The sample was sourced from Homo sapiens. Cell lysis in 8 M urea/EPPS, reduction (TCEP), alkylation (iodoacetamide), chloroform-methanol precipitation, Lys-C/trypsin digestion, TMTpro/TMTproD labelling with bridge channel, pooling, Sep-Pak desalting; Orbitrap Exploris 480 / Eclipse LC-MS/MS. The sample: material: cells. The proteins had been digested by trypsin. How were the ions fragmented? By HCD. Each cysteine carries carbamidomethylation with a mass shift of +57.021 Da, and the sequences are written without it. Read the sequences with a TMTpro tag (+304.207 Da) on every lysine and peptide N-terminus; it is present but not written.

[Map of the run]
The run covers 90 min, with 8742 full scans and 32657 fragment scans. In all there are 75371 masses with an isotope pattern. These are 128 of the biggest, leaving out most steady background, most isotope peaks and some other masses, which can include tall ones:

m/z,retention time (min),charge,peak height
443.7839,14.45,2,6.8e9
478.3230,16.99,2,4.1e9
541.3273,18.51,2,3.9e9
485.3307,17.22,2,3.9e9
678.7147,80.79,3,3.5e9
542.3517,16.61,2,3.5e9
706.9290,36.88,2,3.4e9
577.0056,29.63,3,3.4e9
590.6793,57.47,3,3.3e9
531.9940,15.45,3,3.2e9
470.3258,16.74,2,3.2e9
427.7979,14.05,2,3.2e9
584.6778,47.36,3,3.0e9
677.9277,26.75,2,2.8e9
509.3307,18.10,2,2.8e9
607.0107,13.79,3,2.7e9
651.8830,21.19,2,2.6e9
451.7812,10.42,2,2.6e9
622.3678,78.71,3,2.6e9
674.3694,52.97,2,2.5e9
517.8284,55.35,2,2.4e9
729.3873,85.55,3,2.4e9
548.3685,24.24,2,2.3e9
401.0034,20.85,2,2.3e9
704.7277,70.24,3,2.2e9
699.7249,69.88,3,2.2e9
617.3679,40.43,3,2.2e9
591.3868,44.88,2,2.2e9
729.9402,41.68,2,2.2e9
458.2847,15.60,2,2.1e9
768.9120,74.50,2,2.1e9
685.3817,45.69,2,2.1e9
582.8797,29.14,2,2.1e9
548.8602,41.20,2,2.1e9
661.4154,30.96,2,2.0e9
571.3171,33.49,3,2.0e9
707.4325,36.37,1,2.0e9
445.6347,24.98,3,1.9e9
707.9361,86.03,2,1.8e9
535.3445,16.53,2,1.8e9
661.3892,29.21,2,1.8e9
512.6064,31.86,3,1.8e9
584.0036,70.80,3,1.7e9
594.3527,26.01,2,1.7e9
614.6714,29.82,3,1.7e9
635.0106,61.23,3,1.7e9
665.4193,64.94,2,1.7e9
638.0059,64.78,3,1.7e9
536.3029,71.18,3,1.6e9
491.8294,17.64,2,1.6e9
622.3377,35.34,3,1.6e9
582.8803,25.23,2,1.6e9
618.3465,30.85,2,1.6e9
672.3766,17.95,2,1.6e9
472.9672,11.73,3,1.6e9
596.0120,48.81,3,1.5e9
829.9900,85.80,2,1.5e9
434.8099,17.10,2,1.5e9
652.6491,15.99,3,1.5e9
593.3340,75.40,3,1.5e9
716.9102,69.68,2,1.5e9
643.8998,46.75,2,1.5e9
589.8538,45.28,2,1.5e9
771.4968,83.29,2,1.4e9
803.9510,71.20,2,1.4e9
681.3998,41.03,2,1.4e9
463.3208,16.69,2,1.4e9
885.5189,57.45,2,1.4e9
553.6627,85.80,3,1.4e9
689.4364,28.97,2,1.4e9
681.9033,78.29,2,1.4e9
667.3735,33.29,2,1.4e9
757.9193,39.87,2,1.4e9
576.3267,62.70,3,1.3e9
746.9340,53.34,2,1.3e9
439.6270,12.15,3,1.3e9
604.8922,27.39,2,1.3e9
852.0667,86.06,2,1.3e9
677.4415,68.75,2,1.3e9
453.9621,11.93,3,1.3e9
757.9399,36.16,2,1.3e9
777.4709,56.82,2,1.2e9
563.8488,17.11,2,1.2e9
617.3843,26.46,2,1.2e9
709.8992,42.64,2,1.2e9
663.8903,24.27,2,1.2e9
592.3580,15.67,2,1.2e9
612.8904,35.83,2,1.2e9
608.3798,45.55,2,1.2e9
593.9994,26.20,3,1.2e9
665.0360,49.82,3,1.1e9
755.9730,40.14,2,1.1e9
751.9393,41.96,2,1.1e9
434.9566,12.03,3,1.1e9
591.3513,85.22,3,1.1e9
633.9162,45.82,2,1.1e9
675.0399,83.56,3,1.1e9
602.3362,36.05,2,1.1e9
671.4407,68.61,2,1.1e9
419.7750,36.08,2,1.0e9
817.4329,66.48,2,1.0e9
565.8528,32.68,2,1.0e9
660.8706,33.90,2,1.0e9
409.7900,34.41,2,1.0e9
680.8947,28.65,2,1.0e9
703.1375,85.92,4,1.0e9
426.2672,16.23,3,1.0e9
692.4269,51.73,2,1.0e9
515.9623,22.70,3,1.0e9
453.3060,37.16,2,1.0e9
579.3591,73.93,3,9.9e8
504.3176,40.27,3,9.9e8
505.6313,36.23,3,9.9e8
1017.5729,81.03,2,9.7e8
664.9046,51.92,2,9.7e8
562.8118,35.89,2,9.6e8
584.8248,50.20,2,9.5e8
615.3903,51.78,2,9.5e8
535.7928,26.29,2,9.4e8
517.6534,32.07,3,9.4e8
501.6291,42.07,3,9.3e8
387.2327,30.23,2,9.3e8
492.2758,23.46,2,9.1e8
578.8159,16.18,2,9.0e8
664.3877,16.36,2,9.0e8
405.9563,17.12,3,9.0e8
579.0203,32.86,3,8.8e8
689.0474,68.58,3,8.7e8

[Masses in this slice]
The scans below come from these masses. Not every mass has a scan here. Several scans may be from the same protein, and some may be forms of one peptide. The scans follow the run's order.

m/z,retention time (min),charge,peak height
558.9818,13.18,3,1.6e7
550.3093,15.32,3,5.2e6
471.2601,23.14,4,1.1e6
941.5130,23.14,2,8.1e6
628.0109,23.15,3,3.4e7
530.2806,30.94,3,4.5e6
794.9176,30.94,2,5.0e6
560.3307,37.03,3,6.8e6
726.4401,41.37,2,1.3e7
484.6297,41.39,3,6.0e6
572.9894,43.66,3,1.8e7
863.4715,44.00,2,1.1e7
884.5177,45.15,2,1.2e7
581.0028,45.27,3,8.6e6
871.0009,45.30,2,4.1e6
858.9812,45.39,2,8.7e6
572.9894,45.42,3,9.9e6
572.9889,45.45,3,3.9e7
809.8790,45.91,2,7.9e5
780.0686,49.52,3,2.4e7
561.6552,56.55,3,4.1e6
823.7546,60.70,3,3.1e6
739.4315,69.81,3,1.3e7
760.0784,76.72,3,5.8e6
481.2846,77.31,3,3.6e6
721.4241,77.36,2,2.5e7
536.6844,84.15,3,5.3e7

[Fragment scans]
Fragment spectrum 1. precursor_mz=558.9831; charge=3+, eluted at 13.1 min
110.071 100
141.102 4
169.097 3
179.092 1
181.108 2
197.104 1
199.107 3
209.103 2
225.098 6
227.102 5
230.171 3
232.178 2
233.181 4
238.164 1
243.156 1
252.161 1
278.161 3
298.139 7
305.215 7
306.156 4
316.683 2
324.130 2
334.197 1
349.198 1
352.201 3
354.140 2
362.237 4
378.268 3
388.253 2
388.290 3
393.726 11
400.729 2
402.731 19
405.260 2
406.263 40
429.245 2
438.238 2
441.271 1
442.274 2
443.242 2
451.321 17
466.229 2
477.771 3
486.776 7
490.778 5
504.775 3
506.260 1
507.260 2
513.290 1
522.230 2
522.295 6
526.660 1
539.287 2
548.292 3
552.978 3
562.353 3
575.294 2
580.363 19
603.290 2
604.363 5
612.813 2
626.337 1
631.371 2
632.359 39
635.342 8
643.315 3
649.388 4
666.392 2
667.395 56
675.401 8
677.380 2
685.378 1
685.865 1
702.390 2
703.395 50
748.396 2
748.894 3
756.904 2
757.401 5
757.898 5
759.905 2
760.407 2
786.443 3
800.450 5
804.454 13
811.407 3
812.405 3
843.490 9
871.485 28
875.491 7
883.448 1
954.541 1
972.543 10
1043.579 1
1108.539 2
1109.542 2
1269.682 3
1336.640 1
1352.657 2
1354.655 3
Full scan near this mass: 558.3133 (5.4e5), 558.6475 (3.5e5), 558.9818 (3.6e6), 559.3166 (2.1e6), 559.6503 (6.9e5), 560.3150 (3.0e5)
Rank 1: TPEAPAHSEK (near certain)
Source protein: SPATS2-like protein (SPATS2L, Q9NUQ6)
Peak identities:
110.071: Imm-H
141.102: int(AP-CO)
169.097: int(AP)
181.108: int(AH-CO)
197.104: int(HS-CO)
199.107: int(PE-CO)
209.103: int(AH)
225.098: int(HS)
227.102: int(PE)
298.139: int(PEA)
305.215: tag ion
306.156: int(PAH)
334.197: y3(2+)
354.140: int(HSE)
378.268: a1
393.726: y4-H2O(2+)
402.731: y4(2+)
406.263: b1
429.245: y5-H2O(2+)
451.321: y1
466.229: int(PEAPA)
477.771: y6-H2O(2+)
486.776: y6(2+)
504.775: b7(2+)
513.290: y7-H2O(2+)
522.230: int(PAHSE)
522.295: y7(2+)
539.287: b8-H2O(2+)
548.292: b8(2+)
552.978: p-H2O(3+)
562.353: y2-H2O
580.363: y2
603.290: int(PEAPAH)
604.363: a3
612.813: b9(2+)
626.337: y9-H2O(2+)
632.359: b3
635.342: y9(2+)
649.388: y3-H2O
667.395: y3
675.401: a4
685.378: b4-H2O
703.395: b4
786.443: y4-H2O
800.450: b5
804.454: y4
843.490: a6
871.485: b6
875.491: y5
954.541: y6-H2O
972.543: y6
1043.579: y7
1269.682: y9

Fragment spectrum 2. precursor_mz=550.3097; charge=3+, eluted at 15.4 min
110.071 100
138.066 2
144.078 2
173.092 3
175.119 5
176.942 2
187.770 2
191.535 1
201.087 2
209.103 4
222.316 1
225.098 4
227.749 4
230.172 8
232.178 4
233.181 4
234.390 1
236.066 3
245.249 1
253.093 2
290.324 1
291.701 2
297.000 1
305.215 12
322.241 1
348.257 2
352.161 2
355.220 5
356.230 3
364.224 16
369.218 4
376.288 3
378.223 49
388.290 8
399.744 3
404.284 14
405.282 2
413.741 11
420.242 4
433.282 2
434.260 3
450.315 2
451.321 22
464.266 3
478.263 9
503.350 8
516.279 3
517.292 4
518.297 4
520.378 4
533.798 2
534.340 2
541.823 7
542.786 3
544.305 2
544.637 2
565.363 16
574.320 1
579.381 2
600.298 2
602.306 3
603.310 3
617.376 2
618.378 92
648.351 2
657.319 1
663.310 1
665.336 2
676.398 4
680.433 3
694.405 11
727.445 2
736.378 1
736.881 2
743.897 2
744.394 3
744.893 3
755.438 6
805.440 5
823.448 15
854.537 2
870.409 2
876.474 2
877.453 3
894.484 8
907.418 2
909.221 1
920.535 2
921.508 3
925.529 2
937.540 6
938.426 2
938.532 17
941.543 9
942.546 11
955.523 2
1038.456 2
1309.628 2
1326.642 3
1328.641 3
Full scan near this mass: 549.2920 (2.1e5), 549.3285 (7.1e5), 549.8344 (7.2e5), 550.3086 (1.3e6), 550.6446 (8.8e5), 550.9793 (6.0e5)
Rank 1: VVDHAEENK (near certain)
Source protein: Rho GTPase-activating protein 29 (ARHGAP29, Q52LW3)
Peak identities:
110.071: Imm-H
173.092: int(AE-CO)
201.087: int(AE)
209.103: int(HA)
225.098: int(DH-CO)
253.093: int(DH)
305.215: tag ion
352.161: int(VDH)
369.218: b4-H2O(2+)
376.288: a1
378.223: b4(2+)
404.284: b1
413.741: b5(2+)
451.321: y1
478.263: b6(2+)
503.350: b2
516.279: y6(2+)
542.786: b7(2+)
544.305: p-H2O(3+)
544.637: p-NH3(3+)
565.363: y2
618.378: b3
676.398: y3-H2O
694.405: y3
727.445: a4
755.438: b4
805.440: y4-H2O
823.448: y4
876.474: y5-H2O
877.453: y5-NH3
894.484: y5
955.523: b6

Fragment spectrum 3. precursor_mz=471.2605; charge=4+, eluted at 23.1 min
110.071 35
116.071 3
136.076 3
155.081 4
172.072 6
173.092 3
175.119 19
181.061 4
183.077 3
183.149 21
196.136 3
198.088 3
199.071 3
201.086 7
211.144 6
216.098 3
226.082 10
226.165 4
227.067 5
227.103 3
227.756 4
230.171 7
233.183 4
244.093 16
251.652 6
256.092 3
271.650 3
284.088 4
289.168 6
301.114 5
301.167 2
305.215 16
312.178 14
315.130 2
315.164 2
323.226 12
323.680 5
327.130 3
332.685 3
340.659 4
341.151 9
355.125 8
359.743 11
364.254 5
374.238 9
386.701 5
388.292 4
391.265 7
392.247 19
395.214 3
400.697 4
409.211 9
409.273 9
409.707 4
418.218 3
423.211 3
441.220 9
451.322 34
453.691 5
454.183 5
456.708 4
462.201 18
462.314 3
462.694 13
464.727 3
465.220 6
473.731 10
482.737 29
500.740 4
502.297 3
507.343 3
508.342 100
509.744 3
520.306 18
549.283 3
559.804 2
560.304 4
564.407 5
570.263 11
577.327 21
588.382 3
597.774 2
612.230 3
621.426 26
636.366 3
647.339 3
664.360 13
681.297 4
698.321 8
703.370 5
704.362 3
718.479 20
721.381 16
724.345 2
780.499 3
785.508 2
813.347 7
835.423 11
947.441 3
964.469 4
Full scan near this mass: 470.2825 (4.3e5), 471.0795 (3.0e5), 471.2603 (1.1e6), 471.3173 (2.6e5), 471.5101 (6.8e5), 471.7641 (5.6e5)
Rank 1: SQGSGNEAEPLGK (near certain)
Source protein: SPATS2-like protein (SPATS2L, Q9NUQ6)
Peak identities:
226.165: y1(2+)
301.114: int(GNE)
305.215: tag ion
315.130: int(NEA)
359.743: y4(2+)
364.254: a1
392.247: b1
451.322: y1
502.297: b2-H2O
508.342: y2
520.306: b2
560.304: b3-NH3
577.327: b3
621.426: y3
636.366: a4
647.339: b4-NH3
664.360: b4
703.370: b5-H2O
718.479: y4
721.381: b5
835.423: b6
947.441: b7-NH3
964.469: b7

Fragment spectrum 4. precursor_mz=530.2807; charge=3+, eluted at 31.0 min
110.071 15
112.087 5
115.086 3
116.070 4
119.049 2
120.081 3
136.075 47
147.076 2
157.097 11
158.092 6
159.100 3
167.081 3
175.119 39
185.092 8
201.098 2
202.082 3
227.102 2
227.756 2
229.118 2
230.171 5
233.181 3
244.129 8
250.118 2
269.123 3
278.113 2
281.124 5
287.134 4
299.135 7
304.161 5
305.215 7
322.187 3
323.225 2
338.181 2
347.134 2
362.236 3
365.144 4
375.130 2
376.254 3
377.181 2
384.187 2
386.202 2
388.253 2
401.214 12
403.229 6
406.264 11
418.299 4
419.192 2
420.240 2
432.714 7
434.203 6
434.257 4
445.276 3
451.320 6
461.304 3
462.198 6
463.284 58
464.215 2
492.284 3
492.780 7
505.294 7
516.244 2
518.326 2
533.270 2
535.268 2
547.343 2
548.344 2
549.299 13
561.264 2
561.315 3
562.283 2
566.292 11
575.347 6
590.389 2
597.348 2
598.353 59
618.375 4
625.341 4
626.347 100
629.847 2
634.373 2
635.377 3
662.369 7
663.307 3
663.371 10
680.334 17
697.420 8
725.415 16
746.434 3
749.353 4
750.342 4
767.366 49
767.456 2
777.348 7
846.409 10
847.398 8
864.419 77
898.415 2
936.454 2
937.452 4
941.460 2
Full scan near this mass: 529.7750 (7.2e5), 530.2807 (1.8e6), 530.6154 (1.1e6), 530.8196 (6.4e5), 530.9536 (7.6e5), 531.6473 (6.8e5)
Rank 1: TGYVPSNYVER (near certain)
Source protein: Cytoplasmic protein NCK2 (NCK2, O43639)
Peak identities:
112.087: Imm-R-NH3
136.075: Imm-Y
157.097: int(PS-CO)
158.092: y1-NH3
167.081: int(PS-H2O)
175.119: y1
185.092: int(PS)
202.082: int(SN)
229.118: int(VE)
250.118: int(NY-CO)
278.113: int(NY)
281.124: int(PSN-H2O)
287.134: y2-NH3
299.135: int(PSN)
304.161: y2
305.215: tag ion
347.134: int(SNY-H2O)
365.144: int(SNY)
377.181: int(NYV)
384.187: y6(2+)
386.202: y3-NH3
403.229: y3
406.264: b1
432.714: y7(2+)
445.276: b2-H2O
462.198: int(PSNY)
463.284: b2
464.215: int(SNYV)
561.264: int(PSNYV)
566.292: y4
598.353: a3
626.347: b3
663.307: y5-NH3
680.334: y5
697.420: a4
725.415: b4
749.353: y6-H2O
750.342: y6-NH3
767.366: y6
846.409: y7-H2O
847.398: y7-NH3
864.419: y7

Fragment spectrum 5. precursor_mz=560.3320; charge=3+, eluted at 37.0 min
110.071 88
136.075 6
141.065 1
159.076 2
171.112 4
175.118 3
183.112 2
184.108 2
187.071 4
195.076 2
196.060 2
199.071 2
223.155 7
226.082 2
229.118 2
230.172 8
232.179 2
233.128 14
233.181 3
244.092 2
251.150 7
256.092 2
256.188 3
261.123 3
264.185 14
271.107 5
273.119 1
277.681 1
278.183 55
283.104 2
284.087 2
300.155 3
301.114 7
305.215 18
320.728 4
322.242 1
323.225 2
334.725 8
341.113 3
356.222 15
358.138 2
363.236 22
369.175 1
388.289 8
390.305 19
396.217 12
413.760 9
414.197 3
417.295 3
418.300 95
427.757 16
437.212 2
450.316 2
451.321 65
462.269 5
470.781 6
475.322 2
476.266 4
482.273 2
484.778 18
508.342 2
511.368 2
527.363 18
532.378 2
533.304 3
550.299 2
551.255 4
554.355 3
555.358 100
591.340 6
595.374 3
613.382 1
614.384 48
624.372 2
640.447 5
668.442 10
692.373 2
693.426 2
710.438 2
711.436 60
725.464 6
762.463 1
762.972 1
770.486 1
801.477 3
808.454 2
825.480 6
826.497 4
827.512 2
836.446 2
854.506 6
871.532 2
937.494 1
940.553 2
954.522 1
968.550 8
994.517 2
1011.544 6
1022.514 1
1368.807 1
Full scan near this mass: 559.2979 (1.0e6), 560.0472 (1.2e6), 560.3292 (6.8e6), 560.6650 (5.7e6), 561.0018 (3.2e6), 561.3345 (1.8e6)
Rank 1: IHIGENPYK (near certain)
Source protein: Zinc finger protein 629 (ZNF629, Q9UEG4)
Peak identities:
110.071: Imm-H
136.075: Imm-Y
159.076: int(GE-CO)
171.112: int(IG)
187.071: int(GE)
223.155: int(HI-CO)
226.082: int(EN-H2O)
233.128: int(PY-CO)
244.092: int(EN)
251.150: int(HI)
261.123: int(PY)
278.183: b2(2+)
283.104: int(GEN-H2O)
300.155: int(IGE)
301.114: int(GEN)
305.215: tag ion
334.725: b3(2+)
356.222: y3(2+)
363.236: b4(2+)
390.305: a1
414.197: int(IGEN)
418.300: b1
427.757: b5(2+)
437.212: int(HIGE)
451.321: y1
476.266: b6-NH3(2+)
484.778: b6(2+)
527.363: a2
533.304: b7(2+)
555.358: b2
614.384: y2
640.447: a3
668.442: b3
693.426: y3-H2O
711.436: y3
725.464: b4
808.454: y4-NH3
825.480: y4
854.506: b5
937.494: y5-NH3
940.553: a6
954.522: y5
968.550: b6
994.517: y6-NH3
1011.544: y6

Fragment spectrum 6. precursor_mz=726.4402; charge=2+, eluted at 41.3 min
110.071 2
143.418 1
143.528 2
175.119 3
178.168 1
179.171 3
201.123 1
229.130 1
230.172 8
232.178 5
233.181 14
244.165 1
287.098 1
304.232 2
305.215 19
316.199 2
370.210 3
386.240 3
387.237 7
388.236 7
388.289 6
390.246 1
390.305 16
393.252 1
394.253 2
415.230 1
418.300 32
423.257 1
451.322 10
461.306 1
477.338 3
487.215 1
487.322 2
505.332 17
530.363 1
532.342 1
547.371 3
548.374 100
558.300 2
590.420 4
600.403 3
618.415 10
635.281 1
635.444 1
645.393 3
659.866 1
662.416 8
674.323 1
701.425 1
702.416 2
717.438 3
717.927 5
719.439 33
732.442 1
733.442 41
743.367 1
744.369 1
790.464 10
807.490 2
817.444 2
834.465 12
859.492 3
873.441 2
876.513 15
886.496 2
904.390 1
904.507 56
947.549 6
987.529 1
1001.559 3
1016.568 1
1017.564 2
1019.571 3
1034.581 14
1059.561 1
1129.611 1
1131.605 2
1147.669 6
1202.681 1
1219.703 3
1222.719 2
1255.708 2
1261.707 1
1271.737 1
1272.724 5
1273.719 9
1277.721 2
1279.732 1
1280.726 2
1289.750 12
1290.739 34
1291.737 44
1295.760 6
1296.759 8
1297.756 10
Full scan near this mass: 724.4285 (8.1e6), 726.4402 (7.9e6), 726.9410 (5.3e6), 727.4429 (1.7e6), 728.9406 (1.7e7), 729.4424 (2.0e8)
Rank 1: LSLDGNPK (near certain)
Source protein: SPATS2-like protein (SPATS2L, Q9NUQ6)
Peak identities:
201.123: int(SL)
287.098: int(DGN)
305.215: tag ion
390.305: a1
418.300: b1
451.322: y1
477.338: a2
487.322: b2-H2O
505.332: b2
530.363: y2-H2O
548.374: y2
590.420: a3
600.403: b3-H2O
618.415: b3
645.393: y3-NH3
662.416: y3
701.425: y4-H2O
702.416: y4-NH3
717.438: p-H2O(2+)
717.927: p-NH3(2+)
719.439: y4
733.442: b4
790.464: b5
817.444: y5-NH3
834.465: y5
876.513: a6
886.496: b6-H2O
904.507: b6
947.549: y6
1001.559: b7
1016.568: y7-H2O
1017.564: y7-NH3
1034.581: y7

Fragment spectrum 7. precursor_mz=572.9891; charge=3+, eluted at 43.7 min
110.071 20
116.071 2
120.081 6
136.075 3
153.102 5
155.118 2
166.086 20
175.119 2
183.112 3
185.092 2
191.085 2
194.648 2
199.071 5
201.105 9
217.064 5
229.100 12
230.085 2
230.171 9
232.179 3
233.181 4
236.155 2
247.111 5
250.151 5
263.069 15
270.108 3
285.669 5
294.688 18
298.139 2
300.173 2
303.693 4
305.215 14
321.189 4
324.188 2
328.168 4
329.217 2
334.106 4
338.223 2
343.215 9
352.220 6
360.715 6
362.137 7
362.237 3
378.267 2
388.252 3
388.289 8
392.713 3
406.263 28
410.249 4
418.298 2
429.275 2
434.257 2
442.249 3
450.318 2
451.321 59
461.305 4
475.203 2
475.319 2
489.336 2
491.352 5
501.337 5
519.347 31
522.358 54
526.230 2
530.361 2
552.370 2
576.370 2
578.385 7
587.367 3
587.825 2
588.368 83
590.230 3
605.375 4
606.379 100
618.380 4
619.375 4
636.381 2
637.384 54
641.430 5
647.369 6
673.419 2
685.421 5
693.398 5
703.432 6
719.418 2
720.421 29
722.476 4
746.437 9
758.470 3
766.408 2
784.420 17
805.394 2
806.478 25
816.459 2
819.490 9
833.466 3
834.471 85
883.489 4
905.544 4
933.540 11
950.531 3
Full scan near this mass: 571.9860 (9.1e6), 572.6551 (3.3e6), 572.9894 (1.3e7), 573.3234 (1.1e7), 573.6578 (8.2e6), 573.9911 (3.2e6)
Rank 1: TISPMVM(+15.99)DAK (near certain)
Source protein: Vinculin (VCL, P18206)
Peak identities:
185.092: int(SP)
201.105: int(PM-CO)
229.100: int(PM)
247.111: int(VM(+15.99))
263.069: int(M(+15.99)D)
305.215: tag ion
328.168: int(PMV)
334.106: int(M(+15.99)DA)
360.715: y4-CH4SO(2+)
362.137: int(VM(+15.99)D)
378.267: a1
392.713: y4(2+)
406.263: b1
410.249: y5-CH4SO(2+)
442.249: y5(2+)
451.321: y1
475.203: int(PMVM(+15.99))
491.352: a2
501.337: b2-H2O
519.347: b2
522.358: y2
578.385: a3
588.368: b3-H2O
590.230: int(PMVM(+15.99)D)
606.379: b3
619.375: y3-H2O
637.384: y3
685.421: b4-H2O
703.432: b4
720.421: y4-CH4SO
766.408: y4-H2O
784.420: y4
806.478: a5
816.459: b5-H2O
819.490: y5-CH4SO
834.471: b5
883.489: y5
905.544: a6
933.540: b6
950.531: y6-CH4SO

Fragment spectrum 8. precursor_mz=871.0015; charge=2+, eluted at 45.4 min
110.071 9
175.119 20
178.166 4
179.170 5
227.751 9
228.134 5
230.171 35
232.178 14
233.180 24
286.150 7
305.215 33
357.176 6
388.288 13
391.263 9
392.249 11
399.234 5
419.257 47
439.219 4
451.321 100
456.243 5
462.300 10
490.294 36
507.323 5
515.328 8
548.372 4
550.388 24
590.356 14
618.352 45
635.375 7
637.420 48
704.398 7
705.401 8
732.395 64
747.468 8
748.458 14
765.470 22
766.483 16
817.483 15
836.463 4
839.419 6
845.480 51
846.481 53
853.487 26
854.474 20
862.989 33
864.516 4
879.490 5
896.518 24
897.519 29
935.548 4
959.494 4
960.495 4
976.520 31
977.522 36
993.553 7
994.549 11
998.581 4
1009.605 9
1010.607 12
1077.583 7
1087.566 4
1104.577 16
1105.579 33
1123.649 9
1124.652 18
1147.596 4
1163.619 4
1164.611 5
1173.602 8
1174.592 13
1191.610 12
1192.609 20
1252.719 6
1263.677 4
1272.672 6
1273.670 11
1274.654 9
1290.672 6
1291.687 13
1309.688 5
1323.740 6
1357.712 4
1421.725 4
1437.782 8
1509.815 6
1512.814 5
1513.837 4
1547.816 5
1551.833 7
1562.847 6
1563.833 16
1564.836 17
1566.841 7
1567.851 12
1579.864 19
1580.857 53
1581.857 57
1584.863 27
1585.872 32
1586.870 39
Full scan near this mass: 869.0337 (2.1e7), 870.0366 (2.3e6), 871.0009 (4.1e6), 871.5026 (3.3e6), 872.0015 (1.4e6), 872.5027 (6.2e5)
Rank 1: NAQNLMQSVK (near certain)
Source protein: Vinculin (VCL, P18206)
Peak identities:
305.215: tag ion
391.263: a1
419.257: b1
451.321: y1
462.300: a2
490.294: b2
550.388: y2
590.356: a3
618.352: b3
637.420: y3
704.398: a4
732.395: b4
747.468: y4-H2O
748.458: y4-NH3
817.483: a5
845.480: b5
846.481: b5+i
879.490: y5-NH3
896.518: y5
959.494: b6-NH3
960.495: b6-NH3+i
976.520: b6
977.522: b6+i
1009.605: y6
1104.577: b7
1123.649: y7
1163.619: a8
1173.602: b8-H2O
1174.592: b8-NH3
1191.610: b8
1272.672: b9-H2O
1290.672: b9

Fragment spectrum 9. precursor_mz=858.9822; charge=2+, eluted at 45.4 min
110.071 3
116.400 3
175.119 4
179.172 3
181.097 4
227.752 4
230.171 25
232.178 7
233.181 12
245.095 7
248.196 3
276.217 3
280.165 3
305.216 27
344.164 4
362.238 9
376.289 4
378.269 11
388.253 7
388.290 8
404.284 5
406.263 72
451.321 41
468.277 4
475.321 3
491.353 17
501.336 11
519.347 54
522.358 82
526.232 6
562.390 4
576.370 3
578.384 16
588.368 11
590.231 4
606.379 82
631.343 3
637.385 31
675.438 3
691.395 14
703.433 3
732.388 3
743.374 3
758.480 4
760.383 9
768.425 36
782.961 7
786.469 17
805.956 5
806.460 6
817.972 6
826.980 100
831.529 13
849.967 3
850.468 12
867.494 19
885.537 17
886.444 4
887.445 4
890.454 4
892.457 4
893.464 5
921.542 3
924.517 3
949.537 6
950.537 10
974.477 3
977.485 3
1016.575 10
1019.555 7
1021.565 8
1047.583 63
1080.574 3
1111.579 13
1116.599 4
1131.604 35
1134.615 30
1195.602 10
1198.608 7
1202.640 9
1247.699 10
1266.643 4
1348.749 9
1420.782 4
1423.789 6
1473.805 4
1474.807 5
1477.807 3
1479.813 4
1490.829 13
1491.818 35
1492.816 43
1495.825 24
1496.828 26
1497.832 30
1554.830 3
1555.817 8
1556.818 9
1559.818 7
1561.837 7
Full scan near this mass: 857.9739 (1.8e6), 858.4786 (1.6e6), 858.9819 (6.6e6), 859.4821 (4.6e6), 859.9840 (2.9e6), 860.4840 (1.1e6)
The same neutral mass as scan 7, in a different charge state, but 2 min later. A modification may sit on another residue here, which would move the fragments between the two sites. Recurring here: scan 7's b1, b2, b3, b4, y1, y2 and y3.
Rank 1: TISPM(+15.99)VMDAK (near certain)
Source protein: Vinculin (VCL, P18206)
Peak identities:
305.216: tag ion
344.164: int(PM(+15.99)V)
378.269: a1
406.263: b1
451.321: y1
491.353: a2
501.336: b2-H2O
519.347: b2
522.358: y2
578.384: a3
588.368: b3-H2O
590.231: int(PM(+15.99)VMD)
606.379: b3
637.385: y3
675.438: a4
703.433: b4
768.425: y4
786.469: b5-CH4SO
826.980: p-CH4SO(2+)
850.468: b5
867.494: y5
885.537: b6-CH4SO
921.542: a6
949.537: b6
950.537: y6-CH4SO
1016.575: b7-CH4SO
1047.583: y7-CH4SO
1080.574: b7
1111.579: y7
1131.604: b8-CH4SO
1134.615: y8-CH4SO
1195.602: b8
1198.608: y8
1202.640: b9-CH4SO
1247.699: y9-CH4SO
1266.643: b9

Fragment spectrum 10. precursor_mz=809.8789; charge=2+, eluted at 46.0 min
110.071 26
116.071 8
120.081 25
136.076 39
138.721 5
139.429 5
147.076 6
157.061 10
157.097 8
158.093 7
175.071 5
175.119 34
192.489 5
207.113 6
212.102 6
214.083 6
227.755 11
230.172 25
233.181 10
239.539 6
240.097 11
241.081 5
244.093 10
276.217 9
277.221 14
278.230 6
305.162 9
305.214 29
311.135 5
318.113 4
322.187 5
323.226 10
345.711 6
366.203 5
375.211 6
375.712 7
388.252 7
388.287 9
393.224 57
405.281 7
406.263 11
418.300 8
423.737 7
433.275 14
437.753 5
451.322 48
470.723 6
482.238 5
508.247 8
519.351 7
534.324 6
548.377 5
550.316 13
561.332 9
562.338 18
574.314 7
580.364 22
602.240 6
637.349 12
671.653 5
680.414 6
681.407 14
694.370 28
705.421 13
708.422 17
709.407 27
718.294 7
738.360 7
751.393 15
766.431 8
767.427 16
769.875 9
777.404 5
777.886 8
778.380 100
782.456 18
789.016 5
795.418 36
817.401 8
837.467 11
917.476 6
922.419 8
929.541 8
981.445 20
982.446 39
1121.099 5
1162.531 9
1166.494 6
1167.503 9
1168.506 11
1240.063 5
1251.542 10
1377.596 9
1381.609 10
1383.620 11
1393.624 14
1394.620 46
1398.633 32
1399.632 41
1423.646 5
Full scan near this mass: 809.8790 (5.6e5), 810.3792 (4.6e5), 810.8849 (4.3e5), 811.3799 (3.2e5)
Rank 1: M(+15.99)ADNEVMDAFR (very likely)
Source protein: Transcriptional adapter 3 (TADA3, O75528)
Peak identities:
120.081: Imm-F
158.093: y1-NH3
175.119: y1
305.162: y2-NH3
305.214: tag ion
322.187: y2
375.211: y3-H2O
393.224: y3
508.247: y4
574.314: b3-CH4SO
738.360: y6
817.401: b5-CH4SO
981.445: y8
1162.531: b8-CH4SO
1167.503: y10
1168.506: y10+i

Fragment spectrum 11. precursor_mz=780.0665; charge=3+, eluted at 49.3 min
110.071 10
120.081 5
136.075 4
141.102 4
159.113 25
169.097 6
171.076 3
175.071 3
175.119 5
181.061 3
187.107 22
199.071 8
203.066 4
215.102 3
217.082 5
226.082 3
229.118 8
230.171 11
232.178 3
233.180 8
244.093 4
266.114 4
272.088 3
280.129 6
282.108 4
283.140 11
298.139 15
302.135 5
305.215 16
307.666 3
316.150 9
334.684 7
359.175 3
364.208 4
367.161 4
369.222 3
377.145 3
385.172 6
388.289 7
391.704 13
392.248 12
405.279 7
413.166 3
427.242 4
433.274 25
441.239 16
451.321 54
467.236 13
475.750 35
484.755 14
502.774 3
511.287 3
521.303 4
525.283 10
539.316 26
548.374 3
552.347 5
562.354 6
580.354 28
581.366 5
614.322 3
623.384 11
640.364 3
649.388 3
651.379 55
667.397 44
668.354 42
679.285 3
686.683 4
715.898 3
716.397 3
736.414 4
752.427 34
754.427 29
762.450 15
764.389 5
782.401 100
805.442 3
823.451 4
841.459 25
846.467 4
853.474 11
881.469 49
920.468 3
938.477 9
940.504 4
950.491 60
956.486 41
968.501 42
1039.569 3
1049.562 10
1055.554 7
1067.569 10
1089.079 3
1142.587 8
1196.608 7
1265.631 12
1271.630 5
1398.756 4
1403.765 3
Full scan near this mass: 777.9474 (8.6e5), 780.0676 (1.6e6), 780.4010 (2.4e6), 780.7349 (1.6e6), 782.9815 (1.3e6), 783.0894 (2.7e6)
Rank 1: SFENVSVESVDSSSEK (near certain)
Source protein: Rho GTPase-activating protein 29 (ARHGAP29, Q52LW3)
Peak identities:
120.081: Imm-F
159.113: int(VS-CO)
169.097: int(VS-H2O)
175.071: int(SS)
187.107: int(VS)
199.071: int(ES-H2O)
203.066: int(DS)
215.102: int(VD)
217.082: int(ES)
226.082: int(EN-H2O)
229.118: int(VE)
244.093: int(EN)
298.139: int(SVE-H2O)
302.135: int(SVD)
305.215: tag ion
316.150: int(SVE)
392.248: b1
451.321: y1
521.303: b2-H2O
539.316: b2
562.354: y2-H2O
640.364: a3
649.388: y3-H2O
667.397: y3
668.354: b3
736.414: y4-H2O
754.427: y4
764.389: b4-H2O
782.401: b4
823.451: y5-H2O
841.459: y5
853.474: a5
881.469: b5
938.477: y6-H2O
940.504: a6
950.491: b6-H2O
956.486: y6
968.501: b6
1039.569: a7
1049.562: b7-H2O
1055.554: y7
1067.569: b7
1142.587: y8
1196.608: b8
1265.631: b9-H2O
1271.630: y9

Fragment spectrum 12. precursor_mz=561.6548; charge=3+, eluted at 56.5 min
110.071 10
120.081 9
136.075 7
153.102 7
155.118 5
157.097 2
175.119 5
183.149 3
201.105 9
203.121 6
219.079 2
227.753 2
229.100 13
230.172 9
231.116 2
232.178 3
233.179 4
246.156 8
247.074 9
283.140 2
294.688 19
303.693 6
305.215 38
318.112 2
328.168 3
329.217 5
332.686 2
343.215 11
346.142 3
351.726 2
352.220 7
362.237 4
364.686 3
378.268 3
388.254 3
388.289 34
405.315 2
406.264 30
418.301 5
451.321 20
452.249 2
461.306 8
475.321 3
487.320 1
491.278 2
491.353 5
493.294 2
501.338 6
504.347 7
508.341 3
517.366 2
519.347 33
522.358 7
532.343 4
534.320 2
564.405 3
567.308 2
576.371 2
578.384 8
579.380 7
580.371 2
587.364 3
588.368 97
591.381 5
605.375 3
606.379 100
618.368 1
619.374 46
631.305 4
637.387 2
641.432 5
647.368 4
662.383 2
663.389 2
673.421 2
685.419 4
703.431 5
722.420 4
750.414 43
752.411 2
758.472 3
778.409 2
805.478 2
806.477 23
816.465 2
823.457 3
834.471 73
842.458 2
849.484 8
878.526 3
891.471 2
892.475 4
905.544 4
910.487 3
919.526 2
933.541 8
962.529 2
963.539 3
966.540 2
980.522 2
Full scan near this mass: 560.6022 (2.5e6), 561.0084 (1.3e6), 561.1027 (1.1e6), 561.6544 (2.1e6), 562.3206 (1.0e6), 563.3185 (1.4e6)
Relative to scan 7, the neutral mass is about 34.00 Da lighter. The peaks in common include scan 7's b1, b2, b3, b4, b5, b6, y1 and y2. Moved by the same mass: scan 7's y4 to 750.414, y5 to 849.484.
Rank 1: TISPMVMD(-18.01)AK (very likely)
Source protein: Vinculin (VCL, P18206)
Peak identities:
201.105: int(PM-CO)
203.121: int(MV-CO)
229.100: int(PM)
231.116: int(MV)
305.215: tag ion
328.168: int(PMV)
378.268: a1
406.264: b1
451.321: y1
491.353: a2
501.338: b2-H2O
504.347: y2-H2O
519.347: b2
522.358: y2
578.384: a3
588.368: b3-H2O
606.379: b3
619.374: y3
685.419: b4-H2O
703.431: b4
750.414: y4
806.477: a5
816.465: b5-H2O
834.471: b5
849.484: y5
905.544: a6
933.541: b6
980.522: y6

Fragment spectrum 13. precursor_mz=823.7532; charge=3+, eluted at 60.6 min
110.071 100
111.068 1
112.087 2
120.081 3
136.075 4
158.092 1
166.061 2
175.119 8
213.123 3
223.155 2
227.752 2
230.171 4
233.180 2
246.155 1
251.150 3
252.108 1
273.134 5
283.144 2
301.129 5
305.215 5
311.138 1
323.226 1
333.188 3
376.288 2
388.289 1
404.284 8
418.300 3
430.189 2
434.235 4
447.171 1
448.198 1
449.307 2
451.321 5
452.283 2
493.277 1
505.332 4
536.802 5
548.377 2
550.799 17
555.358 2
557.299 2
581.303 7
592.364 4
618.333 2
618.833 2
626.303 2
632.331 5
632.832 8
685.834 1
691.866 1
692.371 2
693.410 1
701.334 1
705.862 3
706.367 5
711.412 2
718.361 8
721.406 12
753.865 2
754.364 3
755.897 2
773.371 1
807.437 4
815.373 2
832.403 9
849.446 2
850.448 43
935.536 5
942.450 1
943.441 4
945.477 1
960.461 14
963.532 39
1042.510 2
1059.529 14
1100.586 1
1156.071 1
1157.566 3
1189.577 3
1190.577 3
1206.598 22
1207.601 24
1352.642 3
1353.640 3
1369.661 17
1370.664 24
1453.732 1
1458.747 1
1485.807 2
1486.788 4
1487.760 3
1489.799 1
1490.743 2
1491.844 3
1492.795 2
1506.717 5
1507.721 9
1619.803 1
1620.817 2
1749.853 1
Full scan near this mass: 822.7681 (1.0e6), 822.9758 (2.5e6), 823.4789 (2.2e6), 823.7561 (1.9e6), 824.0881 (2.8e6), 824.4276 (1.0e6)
Rank 1: VTSEELHYFVQNHFTSAR (near certain)
Source protein: Cytochrome b-c1 complex subunit 2, mitochondrial (UQCRC2, P22695)
Peak identities:
110.071: Imm-H
112.087: Imm-R-NH3
120.081: Imm-F
136.075: Imm-Y
158.092: y1-NH3
175.119: y1
223.155: int(LH-CO)
246.155: y2
251.150: int(LH)
252.108: int(NH)
273.134: int(HY-CO)
283.144: int(YF-CO)
301.129: int(HY)
305.215: tag ion
311.138: int(YF)
333.188: y3
376.288: a1
404.284: b1
434.235: y4
447.171: int(TSEE)
448.198: int(HYF)
505.332: b2
550.799: b7(2+)
581.303: y5
592.364: b3
632.331: b8(2+)
632.832: b8(2+)+i
693.410: a4
701.334: y6-NH3
705.862: b9(2+)
718.361: y6
721.406: b4
753.865: y12(2+)
754.364: y12(2+)+i
815.373: y7-NH3
832.403: y7
850.448: b5
935.536: a6
942.450: y8-H2O
943.441: y8-NH3
960.461: y8
963.532: b6
1042.510: y9-NH3
1059.529: y9
1100.586: b7
1189.577: y10-NH3
1190.577: y10-NH3+i
1206.598: y10
1207.601: y10+i
1352.642: y11-NH3
1353.640: y11-NH3+i
1369.661: y11
1370.664: y11+i
1506.717: y12
1619.803: y13
1620.817: b11-NH3

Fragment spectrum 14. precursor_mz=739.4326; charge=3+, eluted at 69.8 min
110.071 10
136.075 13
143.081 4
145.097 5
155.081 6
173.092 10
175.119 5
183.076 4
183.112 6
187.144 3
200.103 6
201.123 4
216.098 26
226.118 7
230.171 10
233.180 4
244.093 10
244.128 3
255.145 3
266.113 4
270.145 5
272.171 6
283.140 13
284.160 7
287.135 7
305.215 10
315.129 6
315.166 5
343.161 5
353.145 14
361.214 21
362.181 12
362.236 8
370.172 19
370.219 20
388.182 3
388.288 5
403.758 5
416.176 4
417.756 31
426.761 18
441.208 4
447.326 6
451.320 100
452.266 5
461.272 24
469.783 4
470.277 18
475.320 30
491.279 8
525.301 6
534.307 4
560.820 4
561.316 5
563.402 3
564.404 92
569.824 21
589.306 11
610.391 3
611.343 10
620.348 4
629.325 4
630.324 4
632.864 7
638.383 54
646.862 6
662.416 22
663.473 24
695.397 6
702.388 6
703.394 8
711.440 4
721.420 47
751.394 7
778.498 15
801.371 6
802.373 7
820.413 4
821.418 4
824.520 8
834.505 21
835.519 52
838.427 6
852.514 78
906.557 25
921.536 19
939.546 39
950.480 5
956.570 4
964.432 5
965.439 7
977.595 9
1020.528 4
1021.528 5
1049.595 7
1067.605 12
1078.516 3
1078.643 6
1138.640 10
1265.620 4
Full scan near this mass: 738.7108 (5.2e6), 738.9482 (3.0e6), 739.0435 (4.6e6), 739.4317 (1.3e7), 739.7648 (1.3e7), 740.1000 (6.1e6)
Rank 1: GIYTISQATAAGDVIK (near certain)
Source protein: Cytochrome b-c1 complex subunit 2, mitochondrial (UQCRC2, P22695)
Peak identities:
136.075: Imm-Y
143.081: int(AA)
145.097: int(AT-CO)
155.081: int(AT-H2O)
173.092: int(AT)
183.112: int(IS-H2O)
200.103: int(QA)
201.123: int(IS)
216.098: int(SQ)
226.118: int(ATA-H2O)
244.093: int(AGD)
244.128: int(ATA)
287.135: int(SQA)
305.215: tag ion
315.129: int(AAGD)
315.166: int(ATAA)
343.161: int(AGDV)
362.236: b1
388.182: int(SQAT)
447.326: a2
451.320: y1
475.320: b2
564.404: y2
610.391: a3
638.383: b3
663.473: y3
721.420: b4-H2O
778.498: y4
824.520: a5
834.505: b5-H2O
835.519: y5
852.514: b5
906.557: y6
921.536: b6-H2O
939.546: b6
977.595: y7
1049.595: b7-H2O
1067.605: b7
1078.643: y8
1138.640: b8

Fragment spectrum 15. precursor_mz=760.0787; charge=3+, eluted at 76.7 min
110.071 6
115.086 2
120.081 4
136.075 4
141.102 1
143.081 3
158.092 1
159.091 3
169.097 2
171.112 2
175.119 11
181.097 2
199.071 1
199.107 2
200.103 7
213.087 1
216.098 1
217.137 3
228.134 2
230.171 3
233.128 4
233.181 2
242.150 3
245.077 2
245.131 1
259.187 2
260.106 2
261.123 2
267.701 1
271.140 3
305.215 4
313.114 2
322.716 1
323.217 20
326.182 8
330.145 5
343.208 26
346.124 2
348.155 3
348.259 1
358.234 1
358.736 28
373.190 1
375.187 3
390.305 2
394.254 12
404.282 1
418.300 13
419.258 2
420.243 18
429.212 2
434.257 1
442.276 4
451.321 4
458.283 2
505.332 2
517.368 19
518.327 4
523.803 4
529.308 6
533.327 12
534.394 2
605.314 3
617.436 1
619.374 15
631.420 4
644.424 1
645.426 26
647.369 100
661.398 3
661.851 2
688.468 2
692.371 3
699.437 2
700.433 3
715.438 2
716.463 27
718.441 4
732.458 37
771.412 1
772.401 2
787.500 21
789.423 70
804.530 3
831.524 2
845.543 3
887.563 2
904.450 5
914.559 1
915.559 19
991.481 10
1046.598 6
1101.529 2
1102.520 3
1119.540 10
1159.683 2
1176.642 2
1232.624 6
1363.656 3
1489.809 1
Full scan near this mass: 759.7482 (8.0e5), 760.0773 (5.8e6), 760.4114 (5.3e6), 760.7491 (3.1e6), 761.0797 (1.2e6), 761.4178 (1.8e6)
Rank 1: LVQAAQMLQSDPYSVPAR (near certain)
Source protein: Vinculin (VCL, P18206)
Peak identities:
115.086: int(AA-CO)
136.075: Imm-Y
141.102: int(PA-CO)
143.081: int(AA)
158.092: y1-NH3
169.097: int(PA)
175.119: y1
200.103: int(QA)
213.087: int(DP)
216.098: int(QS)
217.137: int(ML-CO)
228.134: int(VQ)
233.128: int(PY-CO)
242.150: int(LQ)
245.131: int(ML)
260.106: int(QM)
261.123: int(PY)
271.140: int(QAA)
305.215: tag ion
326.182: y3-NH3
330.145: int(PYS-H2O)
343.208: y3
348.155: int(PYS)
373.190: int(QML)
390.305: a1
418.300: b1
442.276: y4
517.368: b2
529.308: y5
617.436: a3
645.426: b3
688.468: a4
692.371: y6
699.437: b4-NH3
716.463: b4
771.412: y7-H2O
772.401: y7-NH3
787.500: b5
789.423: y7
887.563: a6
904.450: y8
915.559: b6
991.481: y9
1046.598: b7
1101.529: y10-H2O
1102.520: y10-NH3
1119.540: y10
1159.683: b8
1232.624: y11
1363.656: y12
1489.809: b11

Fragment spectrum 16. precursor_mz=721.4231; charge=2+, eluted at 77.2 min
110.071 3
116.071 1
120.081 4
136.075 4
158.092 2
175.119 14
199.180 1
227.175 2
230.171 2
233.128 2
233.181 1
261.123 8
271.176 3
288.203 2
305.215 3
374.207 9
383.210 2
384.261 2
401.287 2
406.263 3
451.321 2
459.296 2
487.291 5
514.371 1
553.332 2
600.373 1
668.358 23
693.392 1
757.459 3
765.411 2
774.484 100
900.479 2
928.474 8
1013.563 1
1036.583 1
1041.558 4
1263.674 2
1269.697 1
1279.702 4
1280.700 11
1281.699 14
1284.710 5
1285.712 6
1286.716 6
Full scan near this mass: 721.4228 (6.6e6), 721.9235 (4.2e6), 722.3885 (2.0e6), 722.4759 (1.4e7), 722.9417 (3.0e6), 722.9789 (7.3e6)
Rank 1: TFDPYIIIR (near certain)
Source protein: KRR1 small subunit processome component homolog (KRR1, Q13601)
Peak identities:
120.081: Imm-F
136.075: Imm-Y
158.092: y1-NH3
175.119: y1
199.180: int(II-CO)
227.175: int(II)
233.128: int(PY-CO)
261.123: int(PY)
271.176: y2-NH3
288.203: y2
305.215: tag ion
374.207: int(PYI)
384.261: y3-NH3
401.287: y3
406.263: b1
487.291: int(PYII)
514.371: y4
553.332: b2
600.373: int(PYIII)
668.358: b3
757.459: y6-NH3
765.411: b4
774.484: y6
900.479: a5
928.474: b5
1013.563: a6
1036.583: y8
1041.558: b6

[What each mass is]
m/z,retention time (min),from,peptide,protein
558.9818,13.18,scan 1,TPEAPAHSEK,SPATS2L
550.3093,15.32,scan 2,VVDHAEENK,ARHGAP29
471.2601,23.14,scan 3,SQGSGNEAEPLGK,SPATS2L
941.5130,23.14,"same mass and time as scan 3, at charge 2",SQGSGNEAEPLGK,SPATS2L
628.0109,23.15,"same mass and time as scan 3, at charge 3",SQGSGNEAEPLGK,SPATS2L
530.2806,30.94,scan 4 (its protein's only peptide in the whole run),TGYVPSNYVER,NCK2 (rests on one peptide)
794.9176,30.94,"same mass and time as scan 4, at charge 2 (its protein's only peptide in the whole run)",TGYVPSNYVER,NCK2 (rests on one peptide)
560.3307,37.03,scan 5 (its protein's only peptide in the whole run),IHIGENPYK,ZNF629 (rests on one peptide)
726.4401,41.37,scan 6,LSLDGNPK,SPATS2L
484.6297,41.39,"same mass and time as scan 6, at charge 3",LSLDGNPK,SPATS2L
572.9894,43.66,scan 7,TISPMVM(+15.99)DAK,VCL
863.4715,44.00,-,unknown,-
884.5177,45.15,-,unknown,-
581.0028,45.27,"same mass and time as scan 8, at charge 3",NAQNLMQSVK,VCL
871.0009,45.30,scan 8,NAQNLMQSVK,VCL
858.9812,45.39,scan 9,TISPM(+15.99)VMDAK,VCL
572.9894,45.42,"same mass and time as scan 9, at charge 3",TISPM(+15.99)VMDAK,VCL
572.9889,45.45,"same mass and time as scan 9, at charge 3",TISPM(+15.99)VMDAK,VCL
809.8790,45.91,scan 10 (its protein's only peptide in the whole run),M(+15.99)ADNEVMDAFR,TADA3 (rests on one peptide)
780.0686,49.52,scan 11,SFENVSVESVDSSSEK,ARHGAP29
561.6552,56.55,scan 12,TISPMVMD(-18.01)AK,VCL
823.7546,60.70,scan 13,VTSEELHYFVQNHFTSAR,UQCRC2
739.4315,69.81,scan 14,GIYTISQATAAGDVIK,UQCRC2
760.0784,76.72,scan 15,LVQAAQMLQSDPYSVPAR,VCL
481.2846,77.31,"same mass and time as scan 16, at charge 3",TFDPYIIIR,KRR1
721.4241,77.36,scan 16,TFDPYIIIR,KRR1
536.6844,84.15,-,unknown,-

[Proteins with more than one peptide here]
- Scans 1, 3 and 6: 3 peptides of SPATS2-like protein (SPATS2L, Q9NUQ6). These scans cover residues 158-165, 452-464 and 498-507 of its 558 residues.
- Scans 2 and 11: 2 peptides of Rho GTPase-activating protein 29 (ARHGAP29, Q52LW3). These scans cover residues 171-186 and 828-836 of its 1261 residues.
- Scans 7, 8, 9, 12 and 15: 3 peptides of Vinculin (VCL, P18206). These scans cover residues 88-105, 793-802 and 1094-1103 of its 1134 residues.
- Scans 13 and 14: 2 peptides of Cytochrome b-c1 complex subunit 2, mitochondrial (UQCRC2, P22695). These scans cover residues 200-217 and 337-352 of its 453 residues.